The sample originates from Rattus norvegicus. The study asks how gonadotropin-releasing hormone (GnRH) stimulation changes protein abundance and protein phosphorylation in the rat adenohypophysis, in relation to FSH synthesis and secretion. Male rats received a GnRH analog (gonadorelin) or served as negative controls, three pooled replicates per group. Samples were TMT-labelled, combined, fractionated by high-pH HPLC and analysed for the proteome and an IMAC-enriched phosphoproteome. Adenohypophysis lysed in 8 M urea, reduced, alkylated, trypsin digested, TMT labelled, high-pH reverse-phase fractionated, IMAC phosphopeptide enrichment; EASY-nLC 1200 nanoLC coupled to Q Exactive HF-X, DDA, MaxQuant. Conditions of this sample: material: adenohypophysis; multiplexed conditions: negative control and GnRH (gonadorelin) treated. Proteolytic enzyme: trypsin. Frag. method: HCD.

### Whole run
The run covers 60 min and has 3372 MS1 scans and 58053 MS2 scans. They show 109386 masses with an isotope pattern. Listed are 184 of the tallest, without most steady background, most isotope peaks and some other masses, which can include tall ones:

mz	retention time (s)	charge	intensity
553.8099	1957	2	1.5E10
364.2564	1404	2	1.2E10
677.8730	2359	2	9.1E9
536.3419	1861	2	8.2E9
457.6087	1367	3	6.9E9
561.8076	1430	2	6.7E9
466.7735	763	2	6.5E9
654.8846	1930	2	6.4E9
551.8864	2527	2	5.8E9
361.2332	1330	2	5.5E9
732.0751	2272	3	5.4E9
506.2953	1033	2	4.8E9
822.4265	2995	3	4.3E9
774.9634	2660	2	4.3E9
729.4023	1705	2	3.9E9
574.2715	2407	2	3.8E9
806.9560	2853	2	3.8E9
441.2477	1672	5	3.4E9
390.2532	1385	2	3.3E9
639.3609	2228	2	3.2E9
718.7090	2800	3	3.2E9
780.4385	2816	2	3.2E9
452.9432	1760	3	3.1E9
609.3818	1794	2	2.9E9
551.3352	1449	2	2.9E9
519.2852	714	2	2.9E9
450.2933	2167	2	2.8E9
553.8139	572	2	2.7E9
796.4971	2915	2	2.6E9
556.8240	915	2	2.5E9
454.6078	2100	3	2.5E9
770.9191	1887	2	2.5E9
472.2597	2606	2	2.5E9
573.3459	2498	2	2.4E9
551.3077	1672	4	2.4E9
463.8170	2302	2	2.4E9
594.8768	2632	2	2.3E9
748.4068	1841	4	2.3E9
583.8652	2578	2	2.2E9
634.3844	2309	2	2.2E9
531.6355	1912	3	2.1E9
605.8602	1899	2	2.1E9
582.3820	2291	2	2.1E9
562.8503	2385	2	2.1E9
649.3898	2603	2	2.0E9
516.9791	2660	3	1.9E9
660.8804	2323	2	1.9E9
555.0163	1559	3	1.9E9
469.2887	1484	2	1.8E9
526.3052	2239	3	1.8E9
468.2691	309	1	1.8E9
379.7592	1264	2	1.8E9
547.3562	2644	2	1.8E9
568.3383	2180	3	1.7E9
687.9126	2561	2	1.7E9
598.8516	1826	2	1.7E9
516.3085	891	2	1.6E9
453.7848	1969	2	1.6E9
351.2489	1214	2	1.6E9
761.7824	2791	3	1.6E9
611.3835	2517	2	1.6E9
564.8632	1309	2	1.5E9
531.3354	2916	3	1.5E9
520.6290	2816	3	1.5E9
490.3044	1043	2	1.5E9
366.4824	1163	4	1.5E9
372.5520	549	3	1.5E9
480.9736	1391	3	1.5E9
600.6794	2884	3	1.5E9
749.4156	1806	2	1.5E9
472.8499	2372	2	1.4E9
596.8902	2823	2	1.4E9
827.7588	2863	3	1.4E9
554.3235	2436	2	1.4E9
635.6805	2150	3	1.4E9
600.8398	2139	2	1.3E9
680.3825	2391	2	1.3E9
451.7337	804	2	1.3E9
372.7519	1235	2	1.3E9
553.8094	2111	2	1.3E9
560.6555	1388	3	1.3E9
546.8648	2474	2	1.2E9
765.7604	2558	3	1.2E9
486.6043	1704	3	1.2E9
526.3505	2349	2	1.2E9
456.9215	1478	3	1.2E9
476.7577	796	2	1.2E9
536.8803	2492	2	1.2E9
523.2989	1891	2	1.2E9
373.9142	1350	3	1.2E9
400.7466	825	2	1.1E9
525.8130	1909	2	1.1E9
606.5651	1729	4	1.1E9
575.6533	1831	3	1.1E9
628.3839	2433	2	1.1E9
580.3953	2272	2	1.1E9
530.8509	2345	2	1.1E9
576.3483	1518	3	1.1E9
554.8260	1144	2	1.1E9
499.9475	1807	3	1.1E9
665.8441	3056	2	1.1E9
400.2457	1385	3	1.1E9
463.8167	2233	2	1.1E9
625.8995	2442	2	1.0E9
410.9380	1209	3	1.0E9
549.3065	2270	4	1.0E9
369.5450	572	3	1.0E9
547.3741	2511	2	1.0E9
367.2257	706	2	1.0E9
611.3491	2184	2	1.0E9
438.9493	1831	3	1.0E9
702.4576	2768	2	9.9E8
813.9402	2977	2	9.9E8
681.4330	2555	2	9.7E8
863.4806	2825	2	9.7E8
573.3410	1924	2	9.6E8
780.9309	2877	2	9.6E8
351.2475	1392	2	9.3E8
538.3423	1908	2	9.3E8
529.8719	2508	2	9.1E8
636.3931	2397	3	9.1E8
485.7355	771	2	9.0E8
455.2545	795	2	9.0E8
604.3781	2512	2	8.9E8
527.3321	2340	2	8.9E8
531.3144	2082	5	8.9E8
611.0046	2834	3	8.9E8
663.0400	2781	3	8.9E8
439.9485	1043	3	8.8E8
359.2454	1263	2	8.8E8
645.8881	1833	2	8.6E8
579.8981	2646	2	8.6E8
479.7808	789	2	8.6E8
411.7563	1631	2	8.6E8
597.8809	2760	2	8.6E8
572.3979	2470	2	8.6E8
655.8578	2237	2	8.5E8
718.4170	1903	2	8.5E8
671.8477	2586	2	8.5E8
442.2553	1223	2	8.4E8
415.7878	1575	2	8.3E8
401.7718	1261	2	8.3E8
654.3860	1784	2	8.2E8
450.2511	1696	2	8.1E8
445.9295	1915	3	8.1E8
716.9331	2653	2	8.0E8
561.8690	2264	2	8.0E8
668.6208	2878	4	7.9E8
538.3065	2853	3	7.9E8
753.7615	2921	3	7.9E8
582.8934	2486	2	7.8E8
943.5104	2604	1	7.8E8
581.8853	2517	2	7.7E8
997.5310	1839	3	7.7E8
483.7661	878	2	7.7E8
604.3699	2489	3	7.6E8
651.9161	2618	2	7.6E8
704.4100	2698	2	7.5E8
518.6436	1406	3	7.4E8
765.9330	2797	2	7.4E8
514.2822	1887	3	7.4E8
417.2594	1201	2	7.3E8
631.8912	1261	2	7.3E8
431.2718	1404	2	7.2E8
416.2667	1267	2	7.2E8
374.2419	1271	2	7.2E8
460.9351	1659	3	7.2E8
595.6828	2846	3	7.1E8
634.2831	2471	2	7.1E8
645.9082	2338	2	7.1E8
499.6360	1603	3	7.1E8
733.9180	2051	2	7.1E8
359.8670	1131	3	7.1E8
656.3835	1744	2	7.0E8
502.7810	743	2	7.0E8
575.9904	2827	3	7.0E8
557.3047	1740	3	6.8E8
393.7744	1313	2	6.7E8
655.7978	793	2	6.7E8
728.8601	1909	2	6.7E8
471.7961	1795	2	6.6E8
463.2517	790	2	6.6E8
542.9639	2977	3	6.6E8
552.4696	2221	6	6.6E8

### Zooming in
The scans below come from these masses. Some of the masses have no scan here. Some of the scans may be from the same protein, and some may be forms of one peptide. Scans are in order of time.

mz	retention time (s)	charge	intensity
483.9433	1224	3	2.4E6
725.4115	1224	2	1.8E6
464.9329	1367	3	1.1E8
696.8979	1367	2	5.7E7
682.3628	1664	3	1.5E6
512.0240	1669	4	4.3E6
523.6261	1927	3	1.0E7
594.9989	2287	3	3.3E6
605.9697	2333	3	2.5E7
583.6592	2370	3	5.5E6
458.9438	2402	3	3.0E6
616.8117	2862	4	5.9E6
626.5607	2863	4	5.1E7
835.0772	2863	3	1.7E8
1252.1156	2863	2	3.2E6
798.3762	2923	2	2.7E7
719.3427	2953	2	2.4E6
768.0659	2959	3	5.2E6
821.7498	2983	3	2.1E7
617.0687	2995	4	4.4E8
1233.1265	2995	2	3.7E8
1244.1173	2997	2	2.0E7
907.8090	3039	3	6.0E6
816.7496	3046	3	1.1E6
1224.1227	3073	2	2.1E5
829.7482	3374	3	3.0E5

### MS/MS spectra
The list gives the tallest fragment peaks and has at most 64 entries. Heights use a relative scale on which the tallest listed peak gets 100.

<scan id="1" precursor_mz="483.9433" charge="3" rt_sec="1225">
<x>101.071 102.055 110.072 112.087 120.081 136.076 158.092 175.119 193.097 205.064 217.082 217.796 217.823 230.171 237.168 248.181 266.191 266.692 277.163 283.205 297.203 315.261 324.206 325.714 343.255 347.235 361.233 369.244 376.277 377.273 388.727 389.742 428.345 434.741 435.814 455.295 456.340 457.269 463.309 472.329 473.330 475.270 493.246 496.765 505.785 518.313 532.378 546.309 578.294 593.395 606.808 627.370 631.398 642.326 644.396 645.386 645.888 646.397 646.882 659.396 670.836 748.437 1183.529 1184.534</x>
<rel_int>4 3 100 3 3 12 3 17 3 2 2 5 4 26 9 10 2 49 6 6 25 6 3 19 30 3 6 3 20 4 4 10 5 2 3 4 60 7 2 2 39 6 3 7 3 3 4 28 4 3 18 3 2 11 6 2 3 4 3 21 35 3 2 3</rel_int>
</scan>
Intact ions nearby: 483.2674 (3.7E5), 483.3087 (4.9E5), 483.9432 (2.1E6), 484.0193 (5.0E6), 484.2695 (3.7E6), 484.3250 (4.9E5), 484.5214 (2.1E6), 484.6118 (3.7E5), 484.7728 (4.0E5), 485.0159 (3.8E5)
Matched peaks: 376.28 y1 +K[TMT6plex], 473.33 y2 +P, 237.17 y2^2+, 644.40 y4 +GN, 475.27 b3 +[TMT6plex]-SAS, 546.31 b4 +A, 659.40 b5 +I, 627.37 y4-NH3, 518.31 a4, 631.40 a5, 230.17 tag ion
Plausible peptides:
  [TMT6plex]-SASAIM[Oxidation]GNPK[TMT6plex] | 99%
From: Hemoglobin subunit beta-1 (Hbb, P02091) (or a close relative)

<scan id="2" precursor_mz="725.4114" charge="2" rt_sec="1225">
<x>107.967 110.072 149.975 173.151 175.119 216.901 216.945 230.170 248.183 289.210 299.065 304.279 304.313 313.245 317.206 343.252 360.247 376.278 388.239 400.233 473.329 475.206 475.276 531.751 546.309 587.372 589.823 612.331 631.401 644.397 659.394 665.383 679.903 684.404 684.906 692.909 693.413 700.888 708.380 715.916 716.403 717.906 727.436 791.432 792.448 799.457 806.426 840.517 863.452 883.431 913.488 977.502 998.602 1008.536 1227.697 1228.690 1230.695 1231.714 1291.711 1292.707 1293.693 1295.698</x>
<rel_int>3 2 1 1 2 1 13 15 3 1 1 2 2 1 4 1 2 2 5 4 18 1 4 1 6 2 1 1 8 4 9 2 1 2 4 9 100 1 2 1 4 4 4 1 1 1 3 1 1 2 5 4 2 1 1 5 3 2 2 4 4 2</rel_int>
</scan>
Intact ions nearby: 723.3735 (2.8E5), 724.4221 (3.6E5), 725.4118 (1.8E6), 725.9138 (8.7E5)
Same neutral mass as scan 1, in a different charge state and at about the same time. Recurring here: scan 1's b3, b4, b5, y1, y2 and y4.
Matched peaks: 376.28 y1 +K[TMT6plex], 473.33 y2 +P, 587.37 y3 +N, 644.40 y4 +G, 791.43 y5 +M[Oxidation], 317.21 b1 +[TMT6plex]-S, 388.24 b2 +A, 475.28 b3 +S, 546.31 b4 +A, 659.39 b5 +I, 806.43 b6 +M[Oxidation], 863.45 b7 +G, 977.50 b8 +N, 727.44 y5-CH4SO, 840.52 y6-CH4SO, 799.46 b7-CH4SO, 289.21 a1, 360.25 a2, 631.40 a5, 693.41 precursor-CH4SO^2+, 716.40 precursor-H2O^2+, 230.17 tag ion
Plausible peptides:
  [TMT6plex]-SASAIM[Oxidation]GNPK[TMT6plex] | 99%
From: Hemoglobin subunit beta-1 (Hbb, P02091) (or a close relative)

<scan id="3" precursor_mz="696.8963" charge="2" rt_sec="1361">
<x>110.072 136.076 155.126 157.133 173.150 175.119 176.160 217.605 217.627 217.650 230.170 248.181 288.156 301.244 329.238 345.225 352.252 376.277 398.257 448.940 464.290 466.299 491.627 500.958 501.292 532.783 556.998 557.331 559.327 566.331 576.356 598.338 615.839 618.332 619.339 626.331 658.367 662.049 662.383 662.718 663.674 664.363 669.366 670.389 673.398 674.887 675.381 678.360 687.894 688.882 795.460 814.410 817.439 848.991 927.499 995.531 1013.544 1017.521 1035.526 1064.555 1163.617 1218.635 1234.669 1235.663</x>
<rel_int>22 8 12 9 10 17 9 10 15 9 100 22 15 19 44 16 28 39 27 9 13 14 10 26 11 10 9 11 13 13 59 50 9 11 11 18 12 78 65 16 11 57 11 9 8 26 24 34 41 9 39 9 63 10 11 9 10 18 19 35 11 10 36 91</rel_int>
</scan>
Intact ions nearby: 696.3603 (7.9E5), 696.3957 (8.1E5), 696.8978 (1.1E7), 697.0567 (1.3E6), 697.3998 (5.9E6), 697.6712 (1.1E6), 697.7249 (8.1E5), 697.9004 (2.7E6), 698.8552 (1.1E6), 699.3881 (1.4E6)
Matched peaks: 376.28 y1 +K[TMT6plex], 576.36 y3 +AE, 814.41 y5 +TD[Cation:Na], 927.50 y6 +L, 1064.56 y7 +H, 532.78 y7^2+, 329.24 b1 +[TMT6plex]-V, 466.30 b2 +H, 817.44 b5 +LTD[Cation:Na], 1017.52 b7 +AE, 559.33 y3-NH3, 301.24 a1, 687.89 precursor-H2O^2+, 110.07 imm H, 230.17 tag ion
Plausible peptides:
  [TMT6plex]-VHLTDAEK[TMT6plex] plus a sodium ion in place of a proton (+21.982 Da), site not determined | 90%
From: Hemoglobin subunit beta-1 (Hbb, P02091) (or a close relative)

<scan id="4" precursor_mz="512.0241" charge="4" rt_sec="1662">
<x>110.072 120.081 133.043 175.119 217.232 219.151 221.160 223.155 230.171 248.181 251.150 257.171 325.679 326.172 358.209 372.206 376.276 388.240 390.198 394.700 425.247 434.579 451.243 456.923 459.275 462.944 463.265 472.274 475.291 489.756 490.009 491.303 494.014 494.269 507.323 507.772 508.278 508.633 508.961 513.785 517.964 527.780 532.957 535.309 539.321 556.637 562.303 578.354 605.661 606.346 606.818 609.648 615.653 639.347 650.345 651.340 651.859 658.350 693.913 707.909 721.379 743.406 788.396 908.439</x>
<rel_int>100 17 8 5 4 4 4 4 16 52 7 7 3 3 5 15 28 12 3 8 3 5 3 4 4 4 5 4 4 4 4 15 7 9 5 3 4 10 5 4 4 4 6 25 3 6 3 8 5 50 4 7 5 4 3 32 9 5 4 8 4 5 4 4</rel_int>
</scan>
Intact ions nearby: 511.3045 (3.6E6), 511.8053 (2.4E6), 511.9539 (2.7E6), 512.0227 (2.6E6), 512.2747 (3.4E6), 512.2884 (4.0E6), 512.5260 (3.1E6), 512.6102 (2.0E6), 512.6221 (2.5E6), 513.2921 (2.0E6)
Matched peaks: 376.28 y1 +K[TMT6plex], 491.30 y2 +D, 651.34 y3 +C[Carbamidomethyl], 326.17 y3^2+, 788.40 y4 +H, 394.70 y4^2+, 451.24 y5^2+ +L, 508.28 b7^2+, 606.82 y8-H2O^2+, 110.07 imm H, 120.08 imm F, 133.04 imm C(cam), 230.17 tag ion
Plausible peptides:
  [TMT6plex]-ETFAHLSELHC[Carbamidomethyl]DK[TMT6plex] | 90%
From: a variant or close relative of Hemoglobin subunit beta-1 (Hbb, P02091)

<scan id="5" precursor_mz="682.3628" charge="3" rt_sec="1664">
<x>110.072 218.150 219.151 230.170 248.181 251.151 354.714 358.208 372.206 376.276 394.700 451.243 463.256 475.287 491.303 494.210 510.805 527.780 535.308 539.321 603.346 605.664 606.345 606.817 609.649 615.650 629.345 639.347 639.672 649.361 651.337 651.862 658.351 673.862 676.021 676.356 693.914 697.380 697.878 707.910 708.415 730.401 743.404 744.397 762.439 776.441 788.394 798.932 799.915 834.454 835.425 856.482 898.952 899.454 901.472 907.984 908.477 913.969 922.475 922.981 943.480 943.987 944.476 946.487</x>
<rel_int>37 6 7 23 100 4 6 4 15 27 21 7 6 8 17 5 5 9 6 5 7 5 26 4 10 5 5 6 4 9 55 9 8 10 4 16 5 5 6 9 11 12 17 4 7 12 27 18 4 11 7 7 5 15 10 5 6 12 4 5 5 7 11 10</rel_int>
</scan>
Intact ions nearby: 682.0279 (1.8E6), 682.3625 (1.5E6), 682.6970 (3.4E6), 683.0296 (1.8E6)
The same neutral mass as scan 4, at another charge and at about the same time. Recurring here: that scan's y1, y2, y3, y4, y4^2+ and y5^2+.
Matched peaks: 376.28 y1 +K[TMT6plex], 491.30 y2 +D, 651.34 y3 +C[Carbamidomethyl], 788.39 y4 +H, 394.70 y4^2+, 901.47 y5 +L, 451.24 y5^2+, 629.35 b9^2+, 606.82 y8-H2O^2+, 835.43 y12-NH3^2+, 676.36 precursor-H2O^3+, 110.07 imm H, 230.17 tag ion
Plausible peptides:
  [TMT6plex]-ETFAHLSELHC[Carbamidomethyl]DK[TMT6plex] | 80%
From: a variant or close relative of Hemoglobin subunit beta-1 (Hbb, P02091), if the peptide is right

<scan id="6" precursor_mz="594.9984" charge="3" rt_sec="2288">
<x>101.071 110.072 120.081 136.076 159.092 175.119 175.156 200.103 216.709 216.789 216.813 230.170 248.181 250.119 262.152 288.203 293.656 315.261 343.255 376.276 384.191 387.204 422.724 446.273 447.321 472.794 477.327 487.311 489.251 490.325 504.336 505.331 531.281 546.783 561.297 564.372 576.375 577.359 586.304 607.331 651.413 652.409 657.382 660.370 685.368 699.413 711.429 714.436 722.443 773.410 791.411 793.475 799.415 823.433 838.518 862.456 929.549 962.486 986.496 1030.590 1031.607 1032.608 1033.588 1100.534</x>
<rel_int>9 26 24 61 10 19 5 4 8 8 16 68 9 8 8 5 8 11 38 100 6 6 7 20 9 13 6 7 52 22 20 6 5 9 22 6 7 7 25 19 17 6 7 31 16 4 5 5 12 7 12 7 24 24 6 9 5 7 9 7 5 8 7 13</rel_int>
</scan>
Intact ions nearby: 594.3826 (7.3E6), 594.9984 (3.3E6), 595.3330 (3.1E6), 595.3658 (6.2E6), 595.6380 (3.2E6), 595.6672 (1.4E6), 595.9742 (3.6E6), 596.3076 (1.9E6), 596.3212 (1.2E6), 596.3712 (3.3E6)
Matched peaks: 376.28 y1 +K[TMT6plex], 504.34 y2 +Q, 651.41 y3 +F, 722.44 y4 +A, 793.48 y5 +A, 607.33 b3 +[TMT6plex]-EFT, 791.41 b5 +PS, 862.46 b6 +A, 487.31 y2-NH3, 773.41 b5-H2O, 384.19 PSAQ internal, 101.07 imm Q, 120.08 imm F, 230.17 tag ion
Plausible peptides:
  [TMT6plex]-EFTPSAQAAFQK[TMT6plex] | 99%
From: a variant or close relative of Hemoglobin subunit beta-1 (Hbb, P02091)

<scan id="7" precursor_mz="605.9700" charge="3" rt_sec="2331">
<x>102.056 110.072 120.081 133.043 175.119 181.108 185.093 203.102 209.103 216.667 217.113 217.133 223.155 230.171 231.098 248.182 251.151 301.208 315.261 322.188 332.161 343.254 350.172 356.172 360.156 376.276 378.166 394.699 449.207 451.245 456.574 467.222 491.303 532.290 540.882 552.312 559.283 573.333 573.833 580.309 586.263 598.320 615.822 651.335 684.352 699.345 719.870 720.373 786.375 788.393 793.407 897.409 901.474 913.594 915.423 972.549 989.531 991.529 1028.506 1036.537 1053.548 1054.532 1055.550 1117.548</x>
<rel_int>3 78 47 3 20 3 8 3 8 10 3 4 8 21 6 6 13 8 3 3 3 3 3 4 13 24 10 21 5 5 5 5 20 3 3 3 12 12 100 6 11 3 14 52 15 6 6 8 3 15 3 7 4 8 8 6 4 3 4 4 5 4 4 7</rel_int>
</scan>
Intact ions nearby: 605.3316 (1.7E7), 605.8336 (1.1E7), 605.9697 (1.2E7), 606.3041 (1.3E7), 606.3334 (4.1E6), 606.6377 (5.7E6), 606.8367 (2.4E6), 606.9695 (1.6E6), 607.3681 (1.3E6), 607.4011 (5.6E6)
Relative to scan 4, the neutral mass is about 229.18 Da lighter. Shared peaks include that scan's y1, y2, y3, y4, y4^2+ and y5^2+.
Matched peaks: 376.28 y1 +K[TMT6plex], 491.30 y2 +D, 651.34 y3 +C[Carbamidomethyl], 788.39 y4 +H, 394.70 y4^2+, 901.47 y5 +L, 451.25 y5^2+, 1117.55 y7 +SE, 559.28 y7^2+, 615.82 y8^2+ +L, 684.35 y9^2+ +H, 719.87 y10^2+ +A, 793.41 y11^2+ +F, 231.10 b2 +ET, 378.17 b3 +F, 449.21 b4 +A, 586.26 b5 +H, 699.35 b6 +L, 786.38 b7 +S, 915.42 b8 +E, 1028.51 b9 +L, 360.16 b3-H2O, 897.41 b8-H2O, 102.06 a1, 203.10 a2, 181.11 AH-CO internal, 209.10 AH internal, 223.16 HL-CO internal, 251.15 HL internal, 322.19 AHL internal, 356.17 FAH internal, 467.22 HLSE internal, 110.07 imm H, 120.08 imm F, 133.04 imm C(cam), 230.17 tag ion, 720.37 y10^2+ 13C
Plausible peptides:
  ETFAHLSELHC[Carbamidomethyl]DK[TMT6plex] | 99%
From: a variant or close relative of Hemoglobin subunit beta-1 (Hbb, P02091)

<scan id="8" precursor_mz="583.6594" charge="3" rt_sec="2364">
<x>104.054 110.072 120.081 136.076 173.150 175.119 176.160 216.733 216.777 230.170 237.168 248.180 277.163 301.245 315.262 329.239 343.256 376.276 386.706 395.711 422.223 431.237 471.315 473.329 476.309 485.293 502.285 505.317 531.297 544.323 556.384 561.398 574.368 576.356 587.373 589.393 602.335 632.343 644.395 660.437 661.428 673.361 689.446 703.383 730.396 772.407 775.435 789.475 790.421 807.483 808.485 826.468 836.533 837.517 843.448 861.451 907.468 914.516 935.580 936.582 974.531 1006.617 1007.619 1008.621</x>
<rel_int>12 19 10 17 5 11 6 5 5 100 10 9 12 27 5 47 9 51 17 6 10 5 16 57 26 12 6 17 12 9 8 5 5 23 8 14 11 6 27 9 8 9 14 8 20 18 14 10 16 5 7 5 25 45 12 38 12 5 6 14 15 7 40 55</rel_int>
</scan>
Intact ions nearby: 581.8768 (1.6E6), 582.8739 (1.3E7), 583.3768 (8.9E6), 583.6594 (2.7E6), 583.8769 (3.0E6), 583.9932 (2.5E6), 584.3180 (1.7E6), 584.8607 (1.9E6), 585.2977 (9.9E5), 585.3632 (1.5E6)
Against scan 2, this peptide measures about 299.15 Da heavier. The peaks in common include scan 2's y1, y2, y3 and y4.
Matched peaks: 376.28 y1 +K[TMT6plex], 473.33 y2 +P, 237.17 y2^2+, 587.37 y3 +N, 644.40 y4 +G, 775.44 y5 +M, 431.24 y11^3+, 632.34 b4, 703.38 b5 +A, 790.42 b6 +S, 861.45 b7 +A, 974.53 b8 +I, 772.41 b6-H2O, 843.45 b7-H2O, 104.05 imm M, 230.17 tag ion
Plausible peptides:
  [TMT6plex]-DLSSASAIMGNPK[TMT6plex] | 98%
From: Hemoglobin subunit beta-1 (Hbb, P02091) (or a close relative)

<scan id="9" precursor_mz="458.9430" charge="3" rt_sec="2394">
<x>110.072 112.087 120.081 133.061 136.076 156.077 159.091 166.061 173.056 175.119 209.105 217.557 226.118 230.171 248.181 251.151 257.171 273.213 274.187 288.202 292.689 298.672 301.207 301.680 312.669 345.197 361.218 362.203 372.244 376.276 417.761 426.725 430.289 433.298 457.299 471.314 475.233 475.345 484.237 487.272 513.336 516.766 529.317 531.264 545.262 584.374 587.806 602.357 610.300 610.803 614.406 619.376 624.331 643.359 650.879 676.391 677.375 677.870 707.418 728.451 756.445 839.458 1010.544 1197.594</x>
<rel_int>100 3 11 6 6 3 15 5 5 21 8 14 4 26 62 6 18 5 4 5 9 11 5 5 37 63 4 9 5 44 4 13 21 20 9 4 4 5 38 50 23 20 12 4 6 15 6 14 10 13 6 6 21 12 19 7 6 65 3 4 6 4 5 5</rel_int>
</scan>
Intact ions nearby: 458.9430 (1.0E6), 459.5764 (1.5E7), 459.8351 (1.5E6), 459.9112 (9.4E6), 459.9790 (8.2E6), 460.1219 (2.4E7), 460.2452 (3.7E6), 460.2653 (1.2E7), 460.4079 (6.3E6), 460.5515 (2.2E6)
Matched peaks: 376.28 y1 +K[TMT6plex], 433.30 y2 +G, 619.38 y3 +W, 301.21 b1 +[TMT6plex]-A, 372.24 b2 +A, 471.31 b3 +V, 643.36 b5 +N[Deamidated]G, 756.45 b6 +L, 301.68 y3-NH3^2+, 273.21 a1, 728.45 a6, 159.09 imm W, 230.17 tag ion
Plausible peptides:
  [TMT6plex]-AAVN[Deamidated]GLWGK[TMT6plex] | 85%
From: Hemoglobin subunit beta-1 (Hbb, P02091) (or a close relative)

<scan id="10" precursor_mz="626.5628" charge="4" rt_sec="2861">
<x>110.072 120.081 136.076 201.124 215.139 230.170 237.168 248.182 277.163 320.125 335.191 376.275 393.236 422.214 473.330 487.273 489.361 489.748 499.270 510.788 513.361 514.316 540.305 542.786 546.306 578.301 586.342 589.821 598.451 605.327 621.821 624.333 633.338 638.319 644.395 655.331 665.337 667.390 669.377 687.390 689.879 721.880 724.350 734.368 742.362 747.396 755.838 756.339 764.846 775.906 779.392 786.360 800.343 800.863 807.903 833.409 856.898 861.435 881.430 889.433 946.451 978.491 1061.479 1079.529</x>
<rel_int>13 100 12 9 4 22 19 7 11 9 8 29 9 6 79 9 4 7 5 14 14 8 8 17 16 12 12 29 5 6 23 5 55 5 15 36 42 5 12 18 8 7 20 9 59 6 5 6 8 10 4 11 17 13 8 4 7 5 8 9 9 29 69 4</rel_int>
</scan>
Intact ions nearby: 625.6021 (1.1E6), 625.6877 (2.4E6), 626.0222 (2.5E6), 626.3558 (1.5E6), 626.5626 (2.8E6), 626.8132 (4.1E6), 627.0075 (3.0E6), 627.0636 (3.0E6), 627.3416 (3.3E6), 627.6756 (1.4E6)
Matched peaks: no ion series assigned
Plausible peptides: unknown

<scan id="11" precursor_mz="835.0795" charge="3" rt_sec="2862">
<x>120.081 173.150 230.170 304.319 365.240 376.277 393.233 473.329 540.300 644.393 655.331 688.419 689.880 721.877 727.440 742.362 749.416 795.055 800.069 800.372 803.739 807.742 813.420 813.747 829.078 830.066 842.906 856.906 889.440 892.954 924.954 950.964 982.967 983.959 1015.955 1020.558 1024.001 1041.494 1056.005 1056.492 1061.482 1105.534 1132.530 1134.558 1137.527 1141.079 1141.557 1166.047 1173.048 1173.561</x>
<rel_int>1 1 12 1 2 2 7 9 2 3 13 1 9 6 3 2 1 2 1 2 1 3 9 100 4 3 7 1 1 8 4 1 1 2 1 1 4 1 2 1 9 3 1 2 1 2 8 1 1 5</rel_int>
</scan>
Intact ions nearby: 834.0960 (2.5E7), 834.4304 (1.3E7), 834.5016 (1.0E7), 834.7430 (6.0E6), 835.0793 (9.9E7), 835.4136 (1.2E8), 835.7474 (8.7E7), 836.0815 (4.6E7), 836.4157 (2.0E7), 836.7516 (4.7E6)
Matched peaks: no ion series assigned
Plausible peptides: none found

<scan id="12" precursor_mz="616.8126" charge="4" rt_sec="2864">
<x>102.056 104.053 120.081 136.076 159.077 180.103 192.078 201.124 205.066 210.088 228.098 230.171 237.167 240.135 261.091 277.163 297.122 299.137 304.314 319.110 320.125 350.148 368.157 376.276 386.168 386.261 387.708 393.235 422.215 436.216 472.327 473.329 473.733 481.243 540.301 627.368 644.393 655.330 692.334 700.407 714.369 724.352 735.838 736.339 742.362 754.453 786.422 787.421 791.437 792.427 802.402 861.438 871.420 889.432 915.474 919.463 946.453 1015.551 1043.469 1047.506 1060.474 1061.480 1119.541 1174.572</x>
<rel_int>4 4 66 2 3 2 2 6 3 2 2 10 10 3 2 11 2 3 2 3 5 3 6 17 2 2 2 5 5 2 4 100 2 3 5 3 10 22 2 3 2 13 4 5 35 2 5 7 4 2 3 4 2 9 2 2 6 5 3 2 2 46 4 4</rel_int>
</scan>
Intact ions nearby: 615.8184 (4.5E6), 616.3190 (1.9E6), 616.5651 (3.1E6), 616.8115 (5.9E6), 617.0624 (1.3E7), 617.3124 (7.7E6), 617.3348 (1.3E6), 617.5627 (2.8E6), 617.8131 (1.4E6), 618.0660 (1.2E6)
Matched peaks: no ion series assigned
Plausible peptides: unidentified

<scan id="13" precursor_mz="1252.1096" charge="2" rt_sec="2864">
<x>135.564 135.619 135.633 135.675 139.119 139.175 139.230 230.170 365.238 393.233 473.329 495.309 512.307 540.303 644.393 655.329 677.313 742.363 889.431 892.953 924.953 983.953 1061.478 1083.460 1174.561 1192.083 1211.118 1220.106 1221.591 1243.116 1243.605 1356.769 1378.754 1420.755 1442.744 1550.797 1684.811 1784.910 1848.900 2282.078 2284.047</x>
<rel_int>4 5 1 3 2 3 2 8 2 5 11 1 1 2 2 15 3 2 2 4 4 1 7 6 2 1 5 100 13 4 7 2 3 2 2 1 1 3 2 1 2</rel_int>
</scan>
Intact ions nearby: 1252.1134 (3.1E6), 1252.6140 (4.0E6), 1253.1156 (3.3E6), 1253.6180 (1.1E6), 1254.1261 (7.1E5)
Matched peaks: no ion series assigned
Plausible peptides: unassigned

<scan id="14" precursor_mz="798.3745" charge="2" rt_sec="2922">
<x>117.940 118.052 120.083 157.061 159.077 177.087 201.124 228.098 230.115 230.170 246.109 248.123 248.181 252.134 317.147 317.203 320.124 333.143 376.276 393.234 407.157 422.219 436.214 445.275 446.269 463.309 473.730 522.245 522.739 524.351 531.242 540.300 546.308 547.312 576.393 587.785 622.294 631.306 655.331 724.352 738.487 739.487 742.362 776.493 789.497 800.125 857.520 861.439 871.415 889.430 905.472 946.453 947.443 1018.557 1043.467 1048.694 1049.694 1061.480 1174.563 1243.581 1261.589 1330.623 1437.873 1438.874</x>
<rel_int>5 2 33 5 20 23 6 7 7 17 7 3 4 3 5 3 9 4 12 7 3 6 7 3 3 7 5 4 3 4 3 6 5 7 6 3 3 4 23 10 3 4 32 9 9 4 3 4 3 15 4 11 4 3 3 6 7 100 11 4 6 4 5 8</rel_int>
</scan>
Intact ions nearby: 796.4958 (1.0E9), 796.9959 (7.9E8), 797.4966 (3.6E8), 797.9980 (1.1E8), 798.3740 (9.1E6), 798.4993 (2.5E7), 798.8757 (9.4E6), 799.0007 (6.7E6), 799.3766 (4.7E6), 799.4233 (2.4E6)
Matched peaks: 177.09 y2 +SA, 248.12 y3 +A, 393.23 b1 +[TMT6plex]-Y, 540.30 b2 +F, 655.33 b3 +D, 742.36 b4 +S, 889.43 b5 +F, 946.45 b6 +G, 1061.48 b7 +D, 1174.56 b8 +L, 1261.59 b9 +S, 159.08 y2-H2O, 230.12 y3-H2O, 317.15 y4-H2O, 724.35 b4-H2O, 871.42 b5-H2O, 1043.47 b7-H2O, 1243.58 b9-H2O, 1330.62 b10-H2O, 861.44 a5, 201.12 LS internal, 228.10 SSA-H2O internal, 246.11 SSA internal, 320.12 FGD internal, 333.14 SSAS internal, 407.16 DSFG internal, 120.08 imm F, 230.17 tag ion
Plausible peptides:
  [TMT6plex]-YFDSFGDLSSASA | 99%
From: Hemoglobin subunit beta-1 (Hbb, P02091) (or a close relative)

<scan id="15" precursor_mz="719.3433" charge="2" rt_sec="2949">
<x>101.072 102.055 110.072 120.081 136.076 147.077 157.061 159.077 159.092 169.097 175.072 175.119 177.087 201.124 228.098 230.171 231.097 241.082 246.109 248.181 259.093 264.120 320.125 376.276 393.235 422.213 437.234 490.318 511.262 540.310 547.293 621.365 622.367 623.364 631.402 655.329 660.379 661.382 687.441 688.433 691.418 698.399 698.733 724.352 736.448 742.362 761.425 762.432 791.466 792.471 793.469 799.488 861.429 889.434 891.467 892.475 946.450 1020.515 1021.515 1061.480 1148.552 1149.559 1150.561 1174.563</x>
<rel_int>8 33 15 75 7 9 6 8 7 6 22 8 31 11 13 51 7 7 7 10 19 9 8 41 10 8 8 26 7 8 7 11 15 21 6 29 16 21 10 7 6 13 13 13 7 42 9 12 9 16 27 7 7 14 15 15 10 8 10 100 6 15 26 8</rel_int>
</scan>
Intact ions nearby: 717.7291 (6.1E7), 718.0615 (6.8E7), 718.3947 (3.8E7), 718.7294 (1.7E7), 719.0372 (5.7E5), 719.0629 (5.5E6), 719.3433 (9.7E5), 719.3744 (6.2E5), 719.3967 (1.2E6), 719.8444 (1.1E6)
Against scan 14, the neutral mass is about 158.06 Da lighter. Shared peaks include that scan's b1, b3, b4, b5, b6, b7, b8 and y2.
Matched peaks: 177.09 y2 +SA, 264.12 y3 +S, 393.24 b1 +[TMT6plex]-Y, 655.33 b3 +FD, 742.36 b4 +S, 889.43 b5 +F, 946.45 b6 +G, 1061.48 b7 +D, 1174.56 b8 +L, 159.08 y2-H2O, 246.11 y3-H2O, 724.35 b4-H2O, 320.13 FGD internal, 120.08 imm F, 136.08 imm Y, 230.17 tag ion
Plausible peptides:
  [TMT6plex]-YFDSFGDLSSA | 99%
From: Hemoglobin subunit beta-1 (Hbb, P02091) (or a close relative)

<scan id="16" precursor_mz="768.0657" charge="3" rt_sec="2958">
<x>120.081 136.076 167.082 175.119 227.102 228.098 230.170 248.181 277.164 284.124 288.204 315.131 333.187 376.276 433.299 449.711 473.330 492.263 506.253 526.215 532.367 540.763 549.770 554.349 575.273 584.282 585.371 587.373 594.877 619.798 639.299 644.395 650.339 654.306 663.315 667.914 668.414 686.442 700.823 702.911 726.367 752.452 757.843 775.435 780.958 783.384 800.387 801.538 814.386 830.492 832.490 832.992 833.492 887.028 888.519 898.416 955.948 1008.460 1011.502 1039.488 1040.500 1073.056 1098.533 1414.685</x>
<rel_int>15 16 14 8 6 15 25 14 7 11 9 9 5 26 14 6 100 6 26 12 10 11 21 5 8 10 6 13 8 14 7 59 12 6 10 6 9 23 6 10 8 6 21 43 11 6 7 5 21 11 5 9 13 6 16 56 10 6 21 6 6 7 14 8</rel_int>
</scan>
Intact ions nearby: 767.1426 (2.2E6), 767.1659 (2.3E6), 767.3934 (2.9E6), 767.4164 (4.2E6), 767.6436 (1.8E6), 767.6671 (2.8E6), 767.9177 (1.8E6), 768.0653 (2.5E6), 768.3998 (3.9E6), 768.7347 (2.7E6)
Against scan 8, this peptide measures about 553.22 Da heavier. Shared peaks include that scan's y1, y2, y3, y4 and y5.
Matched peaks: 376.28 y1 +K[TMT6plex], 473.33 y2 +P, 587.37 y3 +N, 644.40 y4 +G, 775.44 y5 +M, 888.52 y6 +I, 492.26 b2 +[TMT6plex]-FD, 726.37 b4 +SF, 783.38 b5 +G, 898.42 b6 +D, 1011.50 b7 +L, 1098.53 b8 +S, 120.08 imm F, 230.17 tag ion
Plausible peptides:
  [TMT6plex]-FDSFGDLSSASAIMGNPK[TMT6plex] | 99%
From: Hemoglobin subunit beta-1 (Hbb, P02091) (or a close relative)

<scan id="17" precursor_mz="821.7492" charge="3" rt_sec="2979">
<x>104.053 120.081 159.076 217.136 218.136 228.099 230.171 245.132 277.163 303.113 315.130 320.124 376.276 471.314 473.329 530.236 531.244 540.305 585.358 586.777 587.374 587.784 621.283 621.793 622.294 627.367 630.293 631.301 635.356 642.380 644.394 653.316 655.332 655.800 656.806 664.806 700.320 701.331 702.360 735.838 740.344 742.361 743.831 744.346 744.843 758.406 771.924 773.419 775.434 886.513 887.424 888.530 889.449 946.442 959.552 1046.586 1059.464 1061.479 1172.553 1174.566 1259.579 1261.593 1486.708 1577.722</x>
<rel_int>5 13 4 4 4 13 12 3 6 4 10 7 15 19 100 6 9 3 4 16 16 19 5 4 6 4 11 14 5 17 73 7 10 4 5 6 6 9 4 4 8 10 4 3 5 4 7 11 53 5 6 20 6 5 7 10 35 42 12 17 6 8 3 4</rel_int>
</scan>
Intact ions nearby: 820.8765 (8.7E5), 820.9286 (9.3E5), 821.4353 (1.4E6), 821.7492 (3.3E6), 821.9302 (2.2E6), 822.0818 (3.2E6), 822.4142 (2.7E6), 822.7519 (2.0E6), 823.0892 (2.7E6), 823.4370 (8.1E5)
Matched peaks: no ion series assigned
Plausible peptides: unidentified

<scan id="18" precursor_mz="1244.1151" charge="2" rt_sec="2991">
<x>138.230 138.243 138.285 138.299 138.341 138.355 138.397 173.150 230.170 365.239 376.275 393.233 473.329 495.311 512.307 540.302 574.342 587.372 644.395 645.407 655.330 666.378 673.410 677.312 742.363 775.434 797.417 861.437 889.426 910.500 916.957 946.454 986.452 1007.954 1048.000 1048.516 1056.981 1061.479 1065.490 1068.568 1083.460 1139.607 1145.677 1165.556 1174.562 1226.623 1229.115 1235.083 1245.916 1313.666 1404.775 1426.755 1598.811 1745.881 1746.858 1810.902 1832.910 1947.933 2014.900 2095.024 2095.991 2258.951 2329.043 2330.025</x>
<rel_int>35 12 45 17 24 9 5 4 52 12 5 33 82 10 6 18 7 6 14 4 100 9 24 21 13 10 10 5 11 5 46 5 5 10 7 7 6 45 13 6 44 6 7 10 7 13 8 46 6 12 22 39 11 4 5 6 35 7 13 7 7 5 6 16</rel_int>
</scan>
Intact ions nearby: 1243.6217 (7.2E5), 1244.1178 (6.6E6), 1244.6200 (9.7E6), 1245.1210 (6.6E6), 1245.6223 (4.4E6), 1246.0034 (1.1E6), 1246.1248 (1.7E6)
Matched peaks: no ion series assigned
Plausible peptides: not identified

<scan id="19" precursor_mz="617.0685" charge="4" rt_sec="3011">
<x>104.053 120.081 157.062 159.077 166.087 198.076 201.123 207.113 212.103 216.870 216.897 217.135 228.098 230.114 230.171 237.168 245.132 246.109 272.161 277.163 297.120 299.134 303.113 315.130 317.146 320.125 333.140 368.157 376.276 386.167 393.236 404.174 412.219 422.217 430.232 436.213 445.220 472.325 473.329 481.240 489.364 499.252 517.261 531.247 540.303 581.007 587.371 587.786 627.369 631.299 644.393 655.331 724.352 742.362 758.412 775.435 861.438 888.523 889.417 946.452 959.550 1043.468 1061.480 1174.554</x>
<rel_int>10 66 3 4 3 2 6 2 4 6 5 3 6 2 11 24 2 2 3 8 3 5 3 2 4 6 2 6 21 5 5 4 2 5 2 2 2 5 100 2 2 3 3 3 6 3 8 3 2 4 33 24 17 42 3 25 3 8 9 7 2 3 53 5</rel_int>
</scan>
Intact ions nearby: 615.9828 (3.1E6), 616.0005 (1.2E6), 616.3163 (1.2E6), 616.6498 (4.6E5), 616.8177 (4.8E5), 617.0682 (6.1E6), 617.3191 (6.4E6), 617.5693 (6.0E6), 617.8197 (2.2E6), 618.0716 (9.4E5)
Compared with scan 16, this peptide measures about 163.07 Da heavier. Recurring here: scan 16's y1, y2, y3, y4, y5 and y6. Shifted by that mass: that scan's b2 to 655.33 (b3 here), b5 to 946.45 (b6 here), b6 to 1061.48 (b7 here), b7 to 1174.55 (b8 here).
Matched peaks: 376.28 y1 +K[TMT6plex], 473.33 y2 +P, 237.17 y2^2+, 587.37 y3 +N, 644.39 y4 +G, 775.44 y5 +M, 888.52 y6 +I, 959.55 y7 +A, 393.24 b1 +[TMT6plex]-Y, 540.30 b2 +F, 655.33 b3 +D, 742.36 b4 +S, 946.45 b6 +FG, 1061.48 b7 +D, 1174.55 b8 +L, 627.37 y4-NH3, 758.41 y5-NH3, 724.35 b4-H2O, 1043.47 b7-H2O, 159.08 SA internal, 201.12 LS internal, 212.10 NP internal, 217.14 IM-CO internal, 228.10 SSA-H2O internal, 230.11 ASA internal, 245.13 IM internal, 246.11 SSA internal, 272.16 SAI internal, 303.11 MGN internal, 317.15 SASA internal, 320.13 FGD internal, 333.14 SSAS internal, 104.05 imm M, 120.08 imm F, 230.17 tag ion
Plausible peptides:
  [TMT6plex]-YFDSFGDLSSASAIMGNPK[TMT6plex] | 99%
From: Hemoglobin subunit beta-1 (Hbb, P02091) (or a close relative)

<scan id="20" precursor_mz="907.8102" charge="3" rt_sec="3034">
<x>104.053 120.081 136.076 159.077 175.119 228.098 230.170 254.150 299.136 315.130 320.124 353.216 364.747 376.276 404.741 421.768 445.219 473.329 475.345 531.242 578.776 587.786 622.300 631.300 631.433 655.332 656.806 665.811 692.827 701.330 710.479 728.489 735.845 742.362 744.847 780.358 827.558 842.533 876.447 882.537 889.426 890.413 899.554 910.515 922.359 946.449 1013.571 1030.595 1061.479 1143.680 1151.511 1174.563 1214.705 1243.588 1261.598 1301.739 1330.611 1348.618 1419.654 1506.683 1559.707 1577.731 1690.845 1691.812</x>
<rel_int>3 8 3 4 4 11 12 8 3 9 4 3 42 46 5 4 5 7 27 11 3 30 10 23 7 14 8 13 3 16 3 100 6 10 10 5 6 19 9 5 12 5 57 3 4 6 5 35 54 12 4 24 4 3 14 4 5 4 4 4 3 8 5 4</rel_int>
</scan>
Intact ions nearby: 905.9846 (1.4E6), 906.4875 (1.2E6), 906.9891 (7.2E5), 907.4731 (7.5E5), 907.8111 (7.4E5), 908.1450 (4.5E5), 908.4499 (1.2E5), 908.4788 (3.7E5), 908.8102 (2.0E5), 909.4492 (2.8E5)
Matched peaks: 376.28 y1 +K[TMT6plex], 475.35 y2 +V, 631.43 y3 +R, 728.49 y4 +P, 364.75 y4^2+, 842.53 y5 +N, 421.77 y5^2+, 899.55 y6 +G, 710.48 y4-H2O, 882.54 y6-NH3, 104.05 imm M, 120.08 imm F
Plausible peptides:
  [TMT6plex]-FFDSFGN[Deamidated]LSSASAIM[Oxidation]GNPRVK[TMT6plex] as its M+1 isotope | 35%
From: a variant or close relative of Hemoglobin subunit beta-1 (Hbb, P02091), if the peptide is right

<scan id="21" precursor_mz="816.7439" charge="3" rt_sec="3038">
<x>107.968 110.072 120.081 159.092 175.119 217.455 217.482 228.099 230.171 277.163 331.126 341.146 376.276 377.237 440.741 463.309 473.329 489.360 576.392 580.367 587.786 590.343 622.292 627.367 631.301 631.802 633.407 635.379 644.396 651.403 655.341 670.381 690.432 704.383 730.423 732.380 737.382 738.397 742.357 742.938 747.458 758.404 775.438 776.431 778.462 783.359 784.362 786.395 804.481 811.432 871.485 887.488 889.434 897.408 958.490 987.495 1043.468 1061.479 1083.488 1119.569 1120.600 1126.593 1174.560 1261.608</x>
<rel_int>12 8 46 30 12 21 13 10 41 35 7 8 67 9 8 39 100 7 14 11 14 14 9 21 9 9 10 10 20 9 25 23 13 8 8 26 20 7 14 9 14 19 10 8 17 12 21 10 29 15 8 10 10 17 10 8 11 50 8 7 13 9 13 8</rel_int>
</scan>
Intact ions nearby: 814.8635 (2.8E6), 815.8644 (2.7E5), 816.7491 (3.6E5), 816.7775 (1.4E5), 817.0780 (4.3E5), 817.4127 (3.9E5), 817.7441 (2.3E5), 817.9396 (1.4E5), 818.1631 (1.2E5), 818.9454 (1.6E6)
Matched peaks: no ion series assigned
Plausible peptides: unknown

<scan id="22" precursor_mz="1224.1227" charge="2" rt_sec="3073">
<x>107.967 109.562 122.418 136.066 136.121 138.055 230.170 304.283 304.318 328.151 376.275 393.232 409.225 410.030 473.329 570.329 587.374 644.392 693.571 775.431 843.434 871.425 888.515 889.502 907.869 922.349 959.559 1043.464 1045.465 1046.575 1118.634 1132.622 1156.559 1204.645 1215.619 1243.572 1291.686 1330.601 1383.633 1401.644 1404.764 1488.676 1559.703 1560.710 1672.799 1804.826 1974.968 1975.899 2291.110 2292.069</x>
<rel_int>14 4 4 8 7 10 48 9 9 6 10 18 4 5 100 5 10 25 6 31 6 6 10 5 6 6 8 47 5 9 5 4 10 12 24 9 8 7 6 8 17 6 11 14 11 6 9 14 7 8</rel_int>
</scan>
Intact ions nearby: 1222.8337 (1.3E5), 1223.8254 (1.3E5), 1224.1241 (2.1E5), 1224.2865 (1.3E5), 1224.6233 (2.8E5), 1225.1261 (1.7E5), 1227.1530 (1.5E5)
Matched peaks: 376.28 y1 +K[TMT6plex], 473.33 y2 +P, 587.37 y3 +N, 644.39 y4 +G, 775.43 y5 +M, 888.52 y6 +I, 959.56 y7 +A, 1046.58 y8 +S, 1204.65 y10 +SA, 1291.69 y11 +S, 1404.76 y12 +L, 393.23 b1 +[TMT6plex]-Y, 871.43 b5, 1043.46 b7 +GD, 1156.56 b8 +L, 1243.57 b9 +S, 1330.60 b10 +S, 1401.64 b11 +A, 1488.68 b12 +S, 1559.70 b13 +A, 1672.80 b14 +I, 1383.63 b11-H2O, 1215.62 precursor-NH3^2+, 230.17 tag ion, 1560.71 b13 13C
Plausible peptides:
  [TMT6plex]-YFDS[Dehydrated]FGDLSSASAIMGNPK[TMT6plex] | 40%
  [TMT6plex]-YFD[Dehydrated]SFGDLSSASAIMGNPK[TMT6plex] | 30%
  [TMT6plex]-YFDSFGD[Dehydrated]LSSASAIMGNPK[TMT6plex] | 20%
From: Hemoglobin subunit beta-1 (Hbb, P02091) (or a close relative)

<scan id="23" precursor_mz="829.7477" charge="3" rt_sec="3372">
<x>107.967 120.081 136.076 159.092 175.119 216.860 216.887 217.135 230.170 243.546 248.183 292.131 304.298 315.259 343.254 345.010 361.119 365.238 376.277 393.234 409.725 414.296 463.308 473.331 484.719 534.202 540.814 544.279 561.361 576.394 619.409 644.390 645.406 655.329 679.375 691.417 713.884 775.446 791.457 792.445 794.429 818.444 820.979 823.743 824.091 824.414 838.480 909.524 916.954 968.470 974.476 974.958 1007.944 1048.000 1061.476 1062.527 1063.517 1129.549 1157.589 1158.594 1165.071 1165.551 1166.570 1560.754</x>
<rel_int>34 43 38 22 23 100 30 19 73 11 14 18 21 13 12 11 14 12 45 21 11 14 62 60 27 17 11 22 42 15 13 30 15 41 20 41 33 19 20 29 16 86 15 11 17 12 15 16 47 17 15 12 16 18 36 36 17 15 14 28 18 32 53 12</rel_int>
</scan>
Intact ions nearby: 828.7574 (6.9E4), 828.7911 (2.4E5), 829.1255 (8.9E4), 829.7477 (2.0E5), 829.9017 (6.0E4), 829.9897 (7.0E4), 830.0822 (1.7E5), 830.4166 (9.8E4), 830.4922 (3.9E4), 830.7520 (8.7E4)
Matched peaks: no ion series assigned
Plausible peptides: not identified

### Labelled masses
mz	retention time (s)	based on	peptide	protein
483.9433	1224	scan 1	[TMT6plex]-SASAIM[Oxidation]GNPK[TMT6plex]	Hbb (or a close relative)
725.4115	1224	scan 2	[TMT6plex]-SASAIM[Oxidation]GNPK[TMT6plex]	Hbb (or a close relative)
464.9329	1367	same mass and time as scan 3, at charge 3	[TMT6plex]-VHLTDAEK[TMT6plex], carrying a sodium ion in place of a proton (+21.982 Da) at an undetermined site	Hbb (or a close relative)
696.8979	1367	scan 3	[TMT6plex]-VHLTDAEK[TMT6plex] + a sodium ion in place of a proton (+21.982 Da) (site open)	Hbb (or a close relative)
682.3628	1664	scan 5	[TMT6plex]-ETFAHLSELHC[Carbamidomethyl]DK[TMT6plex] (uncertain)	a variant or close relative of Hbb, if the peptide is right
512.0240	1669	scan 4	[TMT6plex]-ETFAHLSELHC[Carbamidomethyl]DK[TMT6plex]	a variant or close relative of Hbb
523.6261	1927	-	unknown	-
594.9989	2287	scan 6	[TMT6plex]-EFTPSAQAAFQK[TMT6plex]	a variant or close relative of Hbb
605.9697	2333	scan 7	ETFAHLSELHC[Carbamidomethyl]DK[TMT6plex]	a variant or close relative of Hbb
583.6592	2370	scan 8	[TMT6plex]-DLSSASAIMGNPK[TMT6plex]	Hbb (or a close relative)
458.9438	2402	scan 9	[TMT6plex]-AAVN[Deamidated]GLWGK[TMT6plex]	Hbb (or a close relative)
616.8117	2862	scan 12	unknown	-
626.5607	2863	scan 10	unknown	-
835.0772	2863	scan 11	unknown	-
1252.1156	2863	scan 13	unknown	-
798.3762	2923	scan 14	[TMT6plex]-YFDSFGDLSSASA	Hbb (or a close relative)
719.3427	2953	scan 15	[TMT6plex]-YFDSFGDLSSA	Hbb (or a close relative)
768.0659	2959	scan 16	[TMT6plex]-FDSFGDLSSASAIMGNPK[TMT6plex]	Hbb (or a close relative)
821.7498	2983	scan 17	unknown	-
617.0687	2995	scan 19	[TMT6plex]-YFDSFGDLSSASAIMGNPK[TMT6plex]	Hbb (or a close relative)
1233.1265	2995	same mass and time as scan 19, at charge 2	[TMT6plex]-YFDSFGDLSSASAIMGNPK[TMT6plex]	Hbb (or a close relative)
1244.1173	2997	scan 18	unknown	-
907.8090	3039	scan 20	[TMT6plex]-FFDSFGN[Deamidated]LSSASAIM[Oxidation]GNPRVK[TMT6plex] as its M+1 isotope (only a guess)	a variant or close relative of Hbb, if the peptide is right
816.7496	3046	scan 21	unknown	-
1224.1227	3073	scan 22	[TMT6plex]-YFDS[Dehydrated]FGDLSSASAIMGNPK[TMT6plex] (site uncertain)	Hbb (or a close relative)
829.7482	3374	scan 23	unknown	-

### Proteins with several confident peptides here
- Scans 1, 2, 3, 4, 6, 7, 8, 9, 14, 15, 16, 19 and 22: 10 peptides of Hemoglobin subunit beta-1 (Hbb, P02091) or of its close relatives. Scans 5 and 20 may belong here too.